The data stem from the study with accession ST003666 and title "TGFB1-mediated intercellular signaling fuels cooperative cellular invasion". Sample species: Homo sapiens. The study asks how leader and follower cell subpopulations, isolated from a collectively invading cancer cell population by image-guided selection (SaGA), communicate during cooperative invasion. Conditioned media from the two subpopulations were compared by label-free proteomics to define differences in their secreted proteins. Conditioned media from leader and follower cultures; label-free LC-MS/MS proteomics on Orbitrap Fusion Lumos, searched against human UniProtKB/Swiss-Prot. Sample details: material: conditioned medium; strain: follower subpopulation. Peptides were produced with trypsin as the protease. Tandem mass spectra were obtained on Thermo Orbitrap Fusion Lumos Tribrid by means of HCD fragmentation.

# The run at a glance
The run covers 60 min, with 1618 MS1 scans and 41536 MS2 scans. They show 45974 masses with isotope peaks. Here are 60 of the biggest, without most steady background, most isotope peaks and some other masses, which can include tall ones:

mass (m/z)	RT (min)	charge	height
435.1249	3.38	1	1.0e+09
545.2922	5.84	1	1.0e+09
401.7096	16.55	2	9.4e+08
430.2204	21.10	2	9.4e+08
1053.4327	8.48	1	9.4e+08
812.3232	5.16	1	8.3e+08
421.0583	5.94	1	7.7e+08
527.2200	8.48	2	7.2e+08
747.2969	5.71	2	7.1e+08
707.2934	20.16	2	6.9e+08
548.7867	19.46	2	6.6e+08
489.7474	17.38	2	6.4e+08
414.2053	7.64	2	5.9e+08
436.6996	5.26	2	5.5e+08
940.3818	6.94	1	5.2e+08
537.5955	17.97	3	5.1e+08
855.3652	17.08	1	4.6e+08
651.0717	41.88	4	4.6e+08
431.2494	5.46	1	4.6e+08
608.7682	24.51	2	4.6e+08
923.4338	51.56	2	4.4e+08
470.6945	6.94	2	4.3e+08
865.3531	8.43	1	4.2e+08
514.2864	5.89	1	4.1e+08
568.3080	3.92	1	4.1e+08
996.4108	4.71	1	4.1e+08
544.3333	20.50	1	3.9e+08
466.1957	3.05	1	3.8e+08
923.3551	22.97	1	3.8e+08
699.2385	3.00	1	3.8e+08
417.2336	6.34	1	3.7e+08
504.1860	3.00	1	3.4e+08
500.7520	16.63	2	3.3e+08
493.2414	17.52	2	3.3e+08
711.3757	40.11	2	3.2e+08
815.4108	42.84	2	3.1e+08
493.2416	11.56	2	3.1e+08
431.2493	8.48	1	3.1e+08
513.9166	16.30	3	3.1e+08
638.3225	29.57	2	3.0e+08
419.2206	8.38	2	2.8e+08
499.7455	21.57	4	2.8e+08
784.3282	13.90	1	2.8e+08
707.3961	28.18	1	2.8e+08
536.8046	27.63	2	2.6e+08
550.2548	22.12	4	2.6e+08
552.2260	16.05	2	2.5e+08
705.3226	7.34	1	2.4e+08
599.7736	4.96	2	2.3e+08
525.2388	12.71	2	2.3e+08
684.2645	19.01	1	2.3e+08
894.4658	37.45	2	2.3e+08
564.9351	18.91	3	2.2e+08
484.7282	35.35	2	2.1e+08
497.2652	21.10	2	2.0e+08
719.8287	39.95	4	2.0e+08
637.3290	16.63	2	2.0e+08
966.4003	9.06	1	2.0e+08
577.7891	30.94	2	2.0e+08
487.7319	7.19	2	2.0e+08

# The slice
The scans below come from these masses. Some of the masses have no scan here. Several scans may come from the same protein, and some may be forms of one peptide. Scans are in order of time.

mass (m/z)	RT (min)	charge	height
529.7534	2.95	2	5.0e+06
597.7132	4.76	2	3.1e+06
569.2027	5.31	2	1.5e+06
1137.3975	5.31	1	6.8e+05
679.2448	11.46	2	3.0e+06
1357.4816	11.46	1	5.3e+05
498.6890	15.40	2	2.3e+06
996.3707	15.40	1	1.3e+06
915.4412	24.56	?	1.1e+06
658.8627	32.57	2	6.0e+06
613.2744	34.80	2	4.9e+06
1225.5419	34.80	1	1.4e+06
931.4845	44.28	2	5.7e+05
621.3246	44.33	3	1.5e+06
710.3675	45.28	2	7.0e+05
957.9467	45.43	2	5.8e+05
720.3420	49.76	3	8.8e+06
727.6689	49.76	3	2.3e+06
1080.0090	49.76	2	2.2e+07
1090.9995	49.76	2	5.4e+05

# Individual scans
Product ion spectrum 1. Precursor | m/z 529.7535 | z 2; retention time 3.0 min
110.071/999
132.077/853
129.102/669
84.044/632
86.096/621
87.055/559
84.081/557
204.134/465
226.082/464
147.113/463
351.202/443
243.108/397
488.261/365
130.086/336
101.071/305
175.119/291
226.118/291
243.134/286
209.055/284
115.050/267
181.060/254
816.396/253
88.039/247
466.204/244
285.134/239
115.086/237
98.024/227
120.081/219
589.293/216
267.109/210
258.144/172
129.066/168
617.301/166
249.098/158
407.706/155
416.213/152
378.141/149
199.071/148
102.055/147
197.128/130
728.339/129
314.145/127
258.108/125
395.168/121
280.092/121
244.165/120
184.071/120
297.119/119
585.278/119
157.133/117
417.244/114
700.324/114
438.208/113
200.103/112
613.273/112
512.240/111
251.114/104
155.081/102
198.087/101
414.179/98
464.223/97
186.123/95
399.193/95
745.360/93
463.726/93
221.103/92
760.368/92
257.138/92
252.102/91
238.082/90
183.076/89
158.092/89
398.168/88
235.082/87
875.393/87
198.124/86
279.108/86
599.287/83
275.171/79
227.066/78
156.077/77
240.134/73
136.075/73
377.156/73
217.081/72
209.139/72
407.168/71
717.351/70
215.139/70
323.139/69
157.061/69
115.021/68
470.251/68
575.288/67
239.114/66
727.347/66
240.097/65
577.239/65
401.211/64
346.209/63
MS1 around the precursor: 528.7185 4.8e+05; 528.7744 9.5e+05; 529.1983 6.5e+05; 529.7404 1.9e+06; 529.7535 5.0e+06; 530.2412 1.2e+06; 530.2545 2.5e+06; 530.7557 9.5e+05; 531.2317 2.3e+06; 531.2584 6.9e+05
Peak assignments:
147.113,y1 +K
204.134,y2 +G
351.202,y3 +F
488.261,y4 +H
617.301,y5 +E
745.360,y6 +Q
816.396,y7 +A
243.108,b2 +NQ
314.145,b3 +A
129.102,y1-H2O
130.086,y1-NH3
186.123,y2-H2O
470.251,y4-H2O
599.287,y5-H2O
727.347,y6-H2O
728.339,y6-NH3
463.726,y8-H2O 2+
464.223,y8-NH3 2+
226.082,b2-NH3
297.119,b3-NH3
87.055,a1
377.156,int QEH-H2O
395.168,int QEH
414.179,int EHF
466.204,int AQEH
84.044,E-H2O immonium
84.081,K-NH3 immonium
101.071,Q immonium
102.055,E immonium
110.071,H immonium
120.081,F immonium
Interpretation: NQAQEHFGK (confidence 0.99)

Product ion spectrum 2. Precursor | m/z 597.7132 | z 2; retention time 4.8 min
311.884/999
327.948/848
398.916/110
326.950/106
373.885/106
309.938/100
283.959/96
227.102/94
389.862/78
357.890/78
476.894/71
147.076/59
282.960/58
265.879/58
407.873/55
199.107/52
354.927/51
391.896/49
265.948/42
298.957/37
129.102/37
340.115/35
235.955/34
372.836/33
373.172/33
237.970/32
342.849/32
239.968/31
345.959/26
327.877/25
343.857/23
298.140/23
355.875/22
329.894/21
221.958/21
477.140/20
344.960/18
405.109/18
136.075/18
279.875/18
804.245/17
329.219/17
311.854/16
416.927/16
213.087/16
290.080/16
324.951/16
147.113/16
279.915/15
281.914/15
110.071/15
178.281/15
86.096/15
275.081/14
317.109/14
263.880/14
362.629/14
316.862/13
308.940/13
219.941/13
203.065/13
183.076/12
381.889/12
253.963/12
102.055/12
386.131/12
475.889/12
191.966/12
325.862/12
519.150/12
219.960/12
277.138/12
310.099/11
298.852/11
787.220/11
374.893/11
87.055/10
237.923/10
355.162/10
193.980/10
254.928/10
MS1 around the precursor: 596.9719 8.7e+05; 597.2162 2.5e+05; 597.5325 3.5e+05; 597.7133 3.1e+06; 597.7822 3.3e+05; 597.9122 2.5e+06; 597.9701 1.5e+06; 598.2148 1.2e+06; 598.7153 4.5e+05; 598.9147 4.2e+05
Peak assignments:
147.076,y2 +AG
373.172,y4 +PE
203.065,b2 +SD
317.109,b3 +N
477.140,b4 +C(+57.02)
355.162,y4-H2O
804.245,b7-H2O
87.055,N immonium
102.055,E immonium
Interpretation: SDNC(+57.02)EDTPEAG (confidence 0.70)

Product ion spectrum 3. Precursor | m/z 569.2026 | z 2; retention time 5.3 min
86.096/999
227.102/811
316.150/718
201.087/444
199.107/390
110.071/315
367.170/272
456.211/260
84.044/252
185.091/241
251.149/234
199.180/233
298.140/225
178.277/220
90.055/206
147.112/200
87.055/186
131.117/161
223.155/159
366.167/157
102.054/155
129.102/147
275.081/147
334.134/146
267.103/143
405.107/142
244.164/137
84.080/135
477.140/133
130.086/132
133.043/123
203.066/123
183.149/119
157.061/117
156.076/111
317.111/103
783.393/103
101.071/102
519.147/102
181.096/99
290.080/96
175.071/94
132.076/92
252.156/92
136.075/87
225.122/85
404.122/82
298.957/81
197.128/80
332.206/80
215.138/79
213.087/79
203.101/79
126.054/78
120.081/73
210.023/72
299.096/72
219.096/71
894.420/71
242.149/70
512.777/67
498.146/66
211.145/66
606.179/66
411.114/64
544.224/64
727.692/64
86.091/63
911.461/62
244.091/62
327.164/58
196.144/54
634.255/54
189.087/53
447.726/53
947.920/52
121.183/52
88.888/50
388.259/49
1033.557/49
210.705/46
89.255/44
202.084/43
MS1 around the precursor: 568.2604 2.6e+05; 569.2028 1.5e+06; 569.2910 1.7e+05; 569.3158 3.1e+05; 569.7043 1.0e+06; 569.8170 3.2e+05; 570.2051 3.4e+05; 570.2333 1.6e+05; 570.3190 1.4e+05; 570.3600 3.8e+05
Peak assignments:
90.055,y1 +A
219.096,y2 +E
316.150,y3 +P
203.066,b2 +SD
317.111,b3 +N
477.140,b4 +C(+57.02)
606.179,b5 +E
201.087,y2-H2O
298.140,y3-H2O
299.096,b3-H2O
175.071,a2
84.044,E-H2O immonium
87.055,N immonium
102.054,E immonium
133.043,C(cam) immonium
Interpretation: SDNC(+57.02)EDTPEA (confidence 0.99)

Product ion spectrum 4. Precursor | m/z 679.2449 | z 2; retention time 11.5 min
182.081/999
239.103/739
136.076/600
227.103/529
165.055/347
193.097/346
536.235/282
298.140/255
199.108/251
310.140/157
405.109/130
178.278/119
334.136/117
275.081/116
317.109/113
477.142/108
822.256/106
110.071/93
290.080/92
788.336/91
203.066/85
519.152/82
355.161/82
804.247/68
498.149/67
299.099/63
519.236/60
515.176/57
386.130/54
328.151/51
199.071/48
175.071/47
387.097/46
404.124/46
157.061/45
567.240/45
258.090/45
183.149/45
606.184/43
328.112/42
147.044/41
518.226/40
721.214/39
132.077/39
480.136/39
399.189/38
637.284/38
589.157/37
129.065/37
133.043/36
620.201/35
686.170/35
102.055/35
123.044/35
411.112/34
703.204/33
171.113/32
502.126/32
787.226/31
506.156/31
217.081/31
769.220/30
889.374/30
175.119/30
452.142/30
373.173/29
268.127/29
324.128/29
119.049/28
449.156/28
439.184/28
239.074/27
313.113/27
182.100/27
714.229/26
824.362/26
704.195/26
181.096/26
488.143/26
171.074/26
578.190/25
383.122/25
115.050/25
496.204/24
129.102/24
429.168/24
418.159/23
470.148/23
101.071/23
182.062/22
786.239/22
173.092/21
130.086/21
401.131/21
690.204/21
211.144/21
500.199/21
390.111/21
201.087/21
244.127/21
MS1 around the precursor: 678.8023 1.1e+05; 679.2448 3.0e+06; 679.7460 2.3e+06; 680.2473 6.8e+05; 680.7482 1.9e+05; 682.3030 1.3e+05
Against scan 3, the neutral mass is about 220.08 Da heavier. Recurring here: scan 3's b2, b3, b4 and b5. Moved by the same mass: scan 3's y1 to 310.140 (y3 here), y2 to 439.184 (y4 here), y3 to 536.235 (y5 here).
Peak assignments:
182.081,y1 +Y
239.103,y2 +G
310.140,y3 +A
439.184,y4 +E
536.235,y5 +P
637.284,y6 +T
203.066,b2 +SD
317.109,b3 +N
477.142,b4 +C(+57.02)
606.184,b5 +E
721.214,b6 +D
822.256,b7 +T
518.226,y5-H2O
299.099,b3-H2O
589.157,b5-NH3
703.204,b6-H2O
804.247,b7-H2O
175.071,a2
578.190,a5
101.071,int AG-CO
129.065,int AG
171.113,int TP-CO
173.092,int EA-CO
181.096,int TP-H2O
199.071,int DT-H2O
199.108,int TP
201.087,int EA
217.081,int DT
227.103,int PE
275.081,int NC(+57.02)
290.080,int C(+57.02)E
298.140,int PEA
328.151,int TPE
355.161,int PEAG
387.097,int C(+57.02)ED-H2O
390.111,int DNC(+57.02)
399.189,int TPEA
404.124,int NC(+57.02)E
405.109,int C(+57.02)ED
506.156,int C(+57.02)EDT
519.152,int DNC(+57.02)E
102.055,E immonium
133.043,C(cam) immonium
136.076,Y immonium
Interpretation: SDNC(+57.02)EDTPEAGY (confidence 0.99)

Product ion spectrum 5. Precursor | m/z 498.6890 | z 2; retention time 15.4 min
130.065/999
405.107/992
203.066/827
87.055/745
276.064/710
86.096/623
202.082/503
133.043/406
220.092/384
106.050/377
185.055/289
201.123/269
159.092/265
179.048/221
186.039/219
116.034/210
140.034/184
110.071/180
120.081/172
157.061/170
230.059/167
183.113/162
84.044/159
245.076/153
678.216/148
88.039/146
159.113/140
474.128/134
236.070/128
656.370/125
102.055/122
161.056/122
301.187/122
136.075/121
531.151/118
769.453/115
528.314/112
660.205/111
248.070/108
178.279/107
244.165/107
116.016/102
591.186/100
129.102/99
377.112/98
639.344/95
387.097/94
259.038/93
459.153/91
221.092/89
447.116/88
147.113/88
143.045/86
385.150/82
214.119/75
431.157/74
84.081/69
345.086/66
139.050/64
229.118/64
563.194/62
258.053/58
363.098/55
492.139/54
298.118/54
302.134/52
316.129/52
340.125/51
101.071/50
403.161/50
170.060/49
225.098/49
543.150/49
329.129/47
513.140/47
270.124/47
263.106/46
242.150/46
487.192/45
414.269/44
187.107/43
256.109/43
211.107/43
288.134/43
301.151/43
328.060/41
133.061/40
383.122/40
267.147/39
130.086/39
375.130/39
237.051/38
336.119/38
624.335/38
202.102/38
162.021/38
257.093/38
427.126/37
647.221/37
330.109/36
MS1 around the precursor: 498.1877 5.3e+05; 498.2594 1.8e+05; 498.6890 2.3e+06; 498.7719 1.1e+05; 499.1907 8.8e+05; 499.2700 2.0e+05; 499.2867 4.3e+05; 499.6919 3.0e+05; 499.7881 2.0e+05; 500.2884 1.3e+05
Peak assignments:
106.050,y1 +S
220.092,y2 +N
276.064,b2 +C(+57.02)D
405.107,b3 +E
591.186,b4 +W
678.216,b5 +S
88.039,y1-H2O
202.082,y2-H2O
203.066,y2-NH3
301.151,y3-H2O
302.134,y3-NH3
258.053,b2-H2O
387.097,b3-H2O
660.205,b5-H2O
133.043,a1
248.070,a2
377.112,a3
563.194,a4
385.150,int EWS-H2O
403.161,int EWS
431.157,int DEW
84.044,E-H2O immonium
87.055,N immonium
102.055,E immonium
159.092,W immonium
Interpretation: C(+57.02)DEWSVNS (confidence 0.99)

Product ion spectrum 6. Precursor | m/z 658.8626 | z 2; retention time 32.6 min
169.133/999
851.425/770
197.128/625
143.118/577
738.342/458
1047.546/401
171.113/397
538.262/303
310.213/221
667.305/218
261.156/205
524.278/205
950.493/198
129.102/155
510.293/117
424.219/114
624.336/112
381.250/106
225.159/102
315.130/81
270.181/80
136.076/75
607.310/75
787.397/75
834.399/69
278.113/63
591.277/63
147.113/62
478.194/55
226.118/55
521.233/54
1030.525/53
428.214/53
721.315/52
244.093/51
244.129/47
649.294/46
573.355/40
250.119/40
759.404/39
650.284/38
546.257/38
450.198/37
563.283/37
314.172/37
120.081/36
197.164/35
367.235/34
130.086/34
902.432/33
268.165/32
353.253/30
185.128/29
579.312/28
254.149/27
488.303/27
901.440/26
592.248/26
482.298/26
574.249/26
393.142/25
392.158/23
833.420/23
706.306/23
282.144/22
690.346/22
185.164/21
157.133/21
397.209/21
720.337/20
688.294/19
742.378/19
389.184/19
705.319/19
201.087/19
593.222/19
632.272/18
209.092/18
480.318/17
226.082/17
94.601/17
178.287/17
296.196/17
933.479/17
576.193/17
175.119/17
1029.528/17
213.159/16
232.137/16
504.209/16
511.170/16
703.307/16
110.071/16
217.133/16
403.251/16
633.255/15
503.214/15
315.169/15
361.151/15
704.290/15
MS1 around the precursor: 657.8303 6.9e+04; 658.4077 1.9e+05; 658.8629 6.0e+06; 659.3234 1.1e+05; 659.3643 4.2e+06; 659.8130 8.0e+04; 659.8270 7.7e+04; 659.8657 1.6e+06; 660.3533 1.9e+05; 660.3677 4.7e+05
Peak assignments:
147.113,y1 +K
261.156,y2 +N
424.219,y3 +Y
538.262,y4 +N
667.305,y5 +E
738.342,y6 +A
851.425,y7 +L
950.493,y8 +V
1047.546,y9 +P
524.278,y9 2+
171.113,b2 +GL
270.181,b3 +V
367.235,b4 +P
129.102,y1-H2O
130.086,y1-NH3
244.129,y2-NH3
521.233,y4-NH3
649.294,y5-H2O
650.284,y5-NH3
720.337,y6-H2O
721.315,y6-NH3
833.420,y7-H2O
834.399,y7-NH3
1029.528,y9-H2O
1030.525,y9-NH3
143.118,a2
157.133,int LA-CO
169.133,int VP-CO
185.128,int LA
185.164,int LV-CO
197.128,int VP
201.087,int AE
213.159,int LV
226.082,int EN-H2O
244.093,int EN
250.119,int NY-CO
278.113,int NY
296.196,int VPV
310.213,int LVP
314.172,int LAE
315.130,int AEN
381.250,int PVLA
392.158,int NYN
428.214,int LAEN
478.194,int AENY
510.293,int PVLAE
624.336,int PVLAEN
136.076,Y immonium
Interpretation: GLVPVLAENYNK (confidence 0.99)

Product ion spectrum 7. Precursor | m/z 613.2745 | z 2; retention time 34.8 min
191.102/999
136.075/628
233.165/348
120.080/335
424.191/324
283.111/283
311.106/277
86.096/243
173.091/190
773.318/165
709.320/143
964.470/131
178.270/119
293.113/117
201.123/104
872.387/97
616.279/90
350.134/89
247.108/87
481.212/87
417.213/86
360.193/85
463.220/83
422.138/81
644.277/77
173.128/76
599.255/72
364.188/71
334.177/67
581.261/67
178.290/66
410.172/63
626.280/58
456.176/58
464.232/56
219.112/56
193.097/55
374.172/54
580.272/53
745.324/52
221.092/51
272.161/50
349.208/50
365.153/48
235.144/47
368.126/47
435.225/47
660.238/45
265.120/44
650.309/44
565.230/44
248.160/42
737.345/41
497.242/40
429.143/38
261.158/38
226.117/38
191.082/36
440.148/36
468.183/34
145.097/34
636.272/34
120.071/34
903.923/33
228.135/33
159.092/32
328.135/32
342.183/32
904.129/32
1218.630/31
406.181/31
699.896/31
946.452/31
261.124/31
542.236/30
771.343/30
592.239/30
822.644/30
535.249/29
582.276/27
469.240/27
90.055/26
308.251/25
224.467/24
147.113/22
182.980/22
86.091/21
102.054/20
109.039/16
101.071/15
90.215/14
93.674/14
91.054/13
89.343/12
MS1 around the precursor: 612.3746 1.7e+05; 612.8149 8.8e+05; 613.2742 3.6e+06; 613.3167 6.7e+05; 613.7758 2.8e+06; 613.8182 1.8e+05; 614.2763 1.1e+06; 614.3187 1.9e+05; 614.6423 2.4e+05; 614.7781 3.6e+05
Peak assignments:
90.055,y1 +A
191.102,y2 +T
582.276,y5 +EYV
311.106,b2 +M(+15.99)Y
424.191,b3 +L
481.212,b4 +G
644.277,b5 +Y
773.318,b6 +E
173.091,y2-H2O
272.161,y3-H2O
435.225,y4-H2O
247.108,b2-CH4SO
360.193,b3-CH4SO
406.181,b3-H2O
417.213,b4-CH4SO
709.320,b6-CH4SO
872.387,b7-CH4SO
283.111,a2
616.279,a5
745.324,a6
173.128,int VT-CO
193.097,int GY-CO
201.123,int VT
221.092,int GY
265.120,int YE-CO
293.113,int YE
334.177,int YLG
350.134,int GYE
364.188,int YVT
456.176,int YEY
463.220,int LGYE
497.242,int YLGY
86.096,L/I immonium
102.054,E immonium
136.075,Y immonium
Interpretation: M(+15.99)YLGYEYVTA (confidence 0.99)

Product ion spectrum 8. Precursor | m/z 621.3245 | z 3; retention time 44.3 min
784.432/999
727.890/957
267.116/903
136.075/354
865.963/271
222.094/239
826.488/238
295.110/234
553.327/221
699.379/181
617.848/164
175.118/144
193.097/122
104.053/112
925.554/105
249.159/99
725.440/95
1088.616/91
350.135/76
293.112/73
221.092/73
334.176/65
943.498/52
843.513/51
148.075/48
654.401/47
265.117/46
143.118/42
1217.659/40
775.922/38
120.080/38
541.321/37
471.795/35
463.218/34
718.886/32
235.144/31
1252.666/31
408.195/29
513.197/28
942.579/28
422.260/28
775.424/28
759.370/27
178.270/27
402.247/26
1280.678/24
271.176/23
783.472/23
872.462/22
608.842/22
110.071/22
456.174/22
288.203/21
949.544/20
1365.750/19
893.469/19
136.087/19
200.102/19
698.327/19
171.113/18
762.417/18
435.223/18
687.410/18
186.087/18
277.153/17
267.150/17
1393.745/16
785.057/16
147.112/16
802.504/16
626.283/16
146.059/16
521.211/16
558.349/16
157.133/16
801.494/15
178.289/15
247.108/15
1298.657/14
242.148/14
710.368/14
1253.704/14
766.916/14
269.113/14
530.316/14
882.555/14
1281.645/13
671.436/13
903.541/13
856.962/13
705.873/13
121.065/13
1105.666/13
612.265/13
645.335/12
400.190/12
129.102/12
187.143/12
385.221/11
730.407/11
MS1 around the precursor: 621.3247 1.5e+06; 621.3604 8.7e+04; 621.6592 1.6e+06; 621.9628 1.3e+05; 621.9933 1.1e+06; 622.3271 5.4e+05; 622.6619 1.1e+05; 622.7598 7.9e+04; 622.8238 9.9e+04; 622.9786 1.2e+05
Peak assignments:
175.118,y1 +R
288.203,y2 +L
402.247,y3 +N
558.349,y4 +R
671.436,y5 +I
843.513,y7 +TA
422.260,y7 2+
942.579,y8 +V
471.795,y8 2+
553.327,y9 2+ +Y
617.848,y10 2+ +E
699.379,y11 2+ +Y
727.890,y12 2+ +G
784.432,y13 2+ +L
865.963,y14 2+ +Y
295.110,b2 +MY
408.195,b3 +L
271.176,y2-NH3
385.221,y3-NH3
541.321,y4-NH3
654.401,y5-NH3
725.440,y6-NH3
826.488,y7-NH3
925.554,y8-NH3
1088.616,y9-NH3
1217.659,y10-NH3
608.842,y10-H2O 2+
718.886,y12-H2O 2+
775.424,y13-H2O 2+
775.922,y13-NH3 2+
856.962,y14-H2O 2+
267.116,a2
143.118,int LG-CO
171.113,int LG
193.097,int GY-CO
221.092,int GY
249.159,int YL-CO
265.117,int YE-CO
277.153,int YL
293.112,int YE
334.176,int YLG
350.135,int GYE
435.223,int YVTA
456.174,int YEY
463.218,int LGYE
513.197,int GYEY
104.053,M immonium
136.075,Y immonium
Interpretation: MYLGYEYVTAIRNLR (confidence 0.99)

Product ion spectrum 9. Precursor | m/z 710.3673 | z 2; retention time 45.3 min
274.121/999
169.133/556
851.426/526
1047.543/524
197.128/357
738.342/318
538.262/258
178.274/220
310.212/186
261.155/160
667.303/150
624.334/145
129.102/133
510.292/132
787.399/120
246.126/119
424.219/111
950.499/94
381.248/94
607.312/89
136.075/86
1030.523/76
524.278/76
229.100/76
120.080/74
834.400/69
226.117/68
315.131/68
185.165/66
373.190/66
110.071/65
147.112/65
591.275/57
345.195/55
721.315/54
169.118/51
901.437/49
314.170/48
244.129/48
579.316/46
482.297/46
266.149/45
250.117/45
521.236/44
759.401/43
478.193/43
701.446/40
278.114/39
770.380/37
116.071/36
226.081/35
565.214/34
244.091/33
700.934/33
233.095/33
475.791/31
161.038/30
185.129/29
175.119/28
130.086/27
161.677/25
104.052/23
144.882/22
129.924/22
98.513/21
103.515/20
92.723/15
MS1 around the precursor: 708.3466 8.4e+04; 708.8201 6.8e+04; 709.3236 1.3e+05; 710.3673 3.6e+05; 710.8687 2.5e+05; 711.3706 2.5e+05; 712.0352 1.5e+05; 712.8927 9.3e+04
Compared with scan 6, this peptide measures about 103.01 Da heavier. The peaks in common include scan 6's y3, y4, y5, y6, y7, y8, y9 and y9 2+. Moved by the same mass: scan 6's b2 to 274.121 (b3 here), b3 to 373.190 (b4 here).
Peak assignments:
147.112,y1 +K
261.155,y2 +N
424.219,y3 +Y
538.262,y4 +N
667.303,y5 +E
738.342,y6 +A
851.426,y7 +L
950.499,y8 +V
1047.543,y9 +P
524.278,y9 2+
161.038,b2 +CG
274.121,b3 +L
373.190,b4 +V
129.102,y1-H2O
130.086,y1-NH3
244.129,y2-NH3
521.236,y4-NH3
721.315,y6-NH3
834.400,y7-NH3
1030.523,y9-NH3
246.126,a3
345.195,a4
169.133,int VP-CO
185.129,int LA
197.128,int VP
226.081,int EN-H2O
244.091,int EN
250.117,int NY-CO
278.114,int NY
310.212,int LVP
314.170,int LAE
315.131,int AEN
381.248,int PVLA
478.193,int AENY
510.292,int PVLAE
624.334,int PVLAEN
136.075,Y immonium
Interpretation: CGLVPVLAENYNK (confidence 0.99)

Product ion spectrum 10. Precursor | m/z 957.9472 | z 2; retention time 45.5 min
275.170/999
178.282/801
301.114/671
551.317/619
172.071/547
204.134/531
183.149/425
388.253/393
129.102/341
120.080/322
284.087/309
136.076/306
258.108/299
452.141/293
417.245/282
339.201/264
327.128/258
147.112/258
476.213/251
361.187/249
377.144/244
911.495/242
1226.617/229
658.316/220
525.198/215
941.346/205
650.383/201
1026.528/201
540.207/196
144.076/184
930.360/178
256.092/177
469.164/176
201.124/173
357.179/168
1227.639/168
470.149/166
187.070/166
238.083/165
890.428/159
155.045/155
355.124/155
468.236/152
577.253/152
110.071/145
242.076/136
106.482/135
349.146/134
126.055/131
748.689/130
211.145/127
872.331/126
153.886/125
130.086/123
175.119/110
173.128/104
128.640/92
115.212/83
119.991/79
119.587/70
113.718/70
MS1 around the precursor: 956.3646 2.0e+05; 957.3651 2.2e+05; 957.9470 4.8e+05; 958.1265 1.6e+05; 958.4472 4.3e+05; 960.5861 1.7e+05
Peak assignments:
147.112,y1 +K
204.134,y2 +G
275.170,y3 +A
388.253,y4 +I
551.317,y5 +Y
650.383,y6 +V
911.495,y9 +GGF
1026.528,y10 +D
172.071,b2 +NG
301.114,b3 +E
129.102,y1-H2O
130.086,y1-NH3
155.045,b2-NH3
284.087,b3-NH3
355.124,b4-NH3
469.164,b5-H2O
470.149,b5-NH3
540.207,b6-H2O
144.076,a2
173.128,int SL-CO
187.070,int GE
201.124,int SL
258.108,int GEA
361.187,int GGFV
377.144,int DGGF
120.080,F immonium
136.076,Y immonium
Interpretation: NGEADAMSLDGGFVYIAGK (confidence 0.99)

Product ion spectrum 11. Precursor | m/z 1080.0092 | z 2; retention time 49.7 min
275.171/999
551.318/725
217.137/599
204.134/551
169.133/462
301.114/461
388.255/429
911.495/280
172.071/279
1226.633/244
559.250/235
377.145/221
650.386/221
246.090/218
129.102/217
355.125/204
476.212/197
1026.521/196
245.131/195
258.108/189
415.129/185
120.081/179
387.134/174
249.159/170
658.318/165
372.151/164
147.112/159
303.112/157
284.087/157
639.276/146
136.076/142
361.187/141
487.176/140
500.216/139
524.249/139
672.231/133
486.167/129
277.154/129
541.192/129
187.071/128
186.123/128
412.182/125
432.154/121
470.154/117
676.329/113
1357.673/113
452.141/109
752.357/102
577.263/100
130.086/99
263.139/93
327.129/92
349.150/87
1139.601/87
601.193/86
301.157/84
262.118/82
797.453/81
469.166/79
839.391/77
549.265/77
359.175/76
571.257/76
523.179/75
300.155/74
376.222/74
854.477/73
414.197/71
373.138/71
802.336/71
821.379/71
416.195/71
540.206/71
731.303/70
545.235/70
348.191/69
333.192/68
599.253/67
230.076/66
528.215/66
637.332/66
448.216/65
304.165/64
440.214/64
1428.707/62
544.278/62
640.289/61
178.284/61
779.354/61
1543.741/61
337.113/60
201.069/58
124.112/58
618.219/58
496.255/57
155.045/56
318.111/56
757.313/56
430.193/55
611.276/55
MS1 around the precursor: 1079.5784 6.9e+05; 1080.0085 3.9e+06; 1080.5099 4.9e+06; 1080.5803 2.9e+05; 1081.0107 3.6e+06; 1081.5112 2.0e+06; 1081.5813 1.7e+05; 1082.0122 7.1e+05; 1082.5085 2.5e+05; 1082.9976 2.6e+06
Compared with scan 10, the neutral mass is about 244.12 Da heavier. Shared peaks include that scan's y1, y2, y3, y4, y5, y6, y9 and y10. Moved by the same mass: scan 10's b2 to 416.195 (b4 here), b3 to 545.235 (b5 here).
Peak assignments:
147.112,y1 +K
204.134,y2 +G
275.171,y3 +A
388.255,y4 +I
551.318,y5 +Y
650.386,y6 +V
797.453,y7 +F
854.477,y8 +G
911.495,y9 +G
1026.521,y10 +D
1139.601,y11 +L
1226.633,y12 +S
1357.673,y13 +M
1428.707,y14 +A
1543.741,y15 +D
245.131,b2 +IM
359.175,b3 +N
416.195,b4 +G
545.235,b5 +E
731.303,b7 +AD
802.336,b8 +A
129.102,y1-H2O
130.086,y1-NH3
186.123,y2-H2O
528.215,b5-NH3
599.253,b6-NH3
217.137,a2
172.071,int NG
187.071,int GE
230.076,int DGG
246.090,int MN
249.159,int YI-CO
258.108,int GEA
262.118,int GGF
263.139,int VY
277.154,int YI
301.114,int NGE
303.112,int MNG
304.165,int GFV
318.111,int DAM
348.191,int YIA
361.187,int GGFV
372.151,int NGEA
376.222,int VYI
377.145,int DGGF
432.154,int MNGE
120.081,F immonium
136.076,Y immonium
Interpretation: IMNGEADAMSLDGGFVYIAGK (confidence 0.99)

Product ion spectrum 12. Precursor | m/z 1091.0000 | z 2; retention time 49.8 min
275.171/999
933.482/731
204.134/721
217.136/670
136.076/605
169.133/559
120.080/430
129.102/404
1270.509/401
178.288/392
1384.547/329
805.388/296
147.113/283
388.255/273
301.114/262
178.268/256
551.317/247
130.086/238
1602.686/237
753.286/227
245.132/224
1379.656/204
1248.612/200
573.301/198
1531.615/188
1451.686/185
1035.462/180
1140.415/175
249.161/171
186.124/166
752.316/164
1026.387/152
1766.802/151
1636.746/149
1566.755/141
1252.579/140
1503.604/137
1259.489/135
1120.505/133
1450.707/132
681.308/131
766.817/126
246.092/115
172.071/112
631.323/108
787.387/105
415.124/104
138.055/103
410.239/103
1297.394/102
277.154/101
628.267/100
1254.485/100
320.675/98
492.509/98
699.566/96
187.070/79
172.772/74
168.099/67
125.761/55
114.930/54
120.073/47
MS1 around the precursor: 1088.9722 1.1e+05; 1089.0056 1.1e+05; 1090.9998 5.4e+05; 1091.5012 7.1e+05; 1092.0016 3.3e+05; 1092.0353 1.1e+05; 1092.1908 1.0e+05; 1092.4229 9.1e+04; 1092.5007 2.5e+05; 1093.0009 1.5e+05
Compared with scan 11, this peptide measures about 21.98 Da heavier. Recurring here: that scan's b2, y1, y2, y3, y4 and y5. Moved by the same mass: scan 11's y12 to 1248.612, y13 to 1379.656, y14 to 1450.707.
Peak assignments:
147.113,y1 +K
204.134,y2 +G
275.171,y3 +A
388.255,y4 +I
551.317,y5 +Y
1248.612,y12
1379.656,y13 +M
1450.707,y14 +A
245.132,b2 +IM
1270.509,b12
1384.547,b14 +GG
1531.615,b15 +F
129.102,y1-H2O
130.086,y1-NH3
186.124,y2-H2O
217.136,a2
172.071,int NG
187.070,int GE
246.092,int MN
249.161,int YI-CO
277.154,int YI
301.114,int NGE
120.080,F immonium
136.076,Y immonium
Interpretation: IMNGEADAMSLDGGFVYIAGK, carrying a sodium ion in place of a proton (+21.982 Da) at an undetermined site (confidence 0.90)

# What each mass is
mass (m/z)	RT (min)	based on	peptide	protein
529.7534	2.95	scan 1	NQAQEHFGK	TF
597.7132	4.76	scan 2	SDNC(+57.02)EDTPEAG (uncertain)	TF, if the peptide is right
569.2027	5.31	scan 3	SDNC(+57.02)EDTPEA	TF
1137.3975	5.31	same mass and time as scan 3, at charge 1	SDNC(+57.02)EDTPEA	TF
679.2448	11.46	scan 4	SDNC(+57.02)EDTPEAGY	TF
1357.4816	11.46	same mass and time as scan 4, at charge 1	SDNC(+57.02)EDTPEAGY	TF
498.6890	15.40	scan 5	C(+57.02)DEWSVNS	TF
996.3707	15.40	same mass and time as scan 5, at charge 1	C(+57.02)DEWSVNS	TF
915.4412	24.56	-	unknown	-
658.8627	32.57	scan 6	GLVPVLAENYNK	TF
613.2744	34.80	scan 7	M(+15.99)YLGYEYVTA	TF
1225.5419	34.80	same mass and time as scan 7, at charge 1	M(+15.99)YLGYEYVTA	TF
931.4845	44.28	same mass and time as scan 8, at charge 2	MYLGYEYVTAIRNLR	TF
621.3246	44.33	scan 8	MYLGYEYVTAIRNLR	TF
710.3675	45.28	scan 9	CGLVPVLAENYNK	TF
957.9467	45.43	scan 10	NGEADAMSLDGGFVYIAGK	TF
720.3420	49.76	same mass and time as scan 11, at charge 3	IMNGEADAMSLDGGFVYIAGK	TF
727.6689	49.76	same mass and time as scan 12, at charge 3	IMNGEADAMSLDGGFVYIAGK with a sodium ion in place of a proton (+21.982 Da); the site is not settled	TF
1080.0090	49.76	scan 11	IMNGEADAMSLDGGFVYIAGK	TF
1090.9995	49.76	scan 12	IMNGEADAMSLDGGFVYIAGK with a sodium ion in place of a proton (+21.982 Da); the site is not settled	TF

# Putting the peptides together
- Scans 1, 3, 4, 5, 6, 7, 8, 9, 10, 11 and 12: 10 peptides of Serotransferrin (TF, P02787). These scans cover residues 287-295, 332-346, 374-381 and 400-445 of its 698 residues. Scan 2 may belong here too.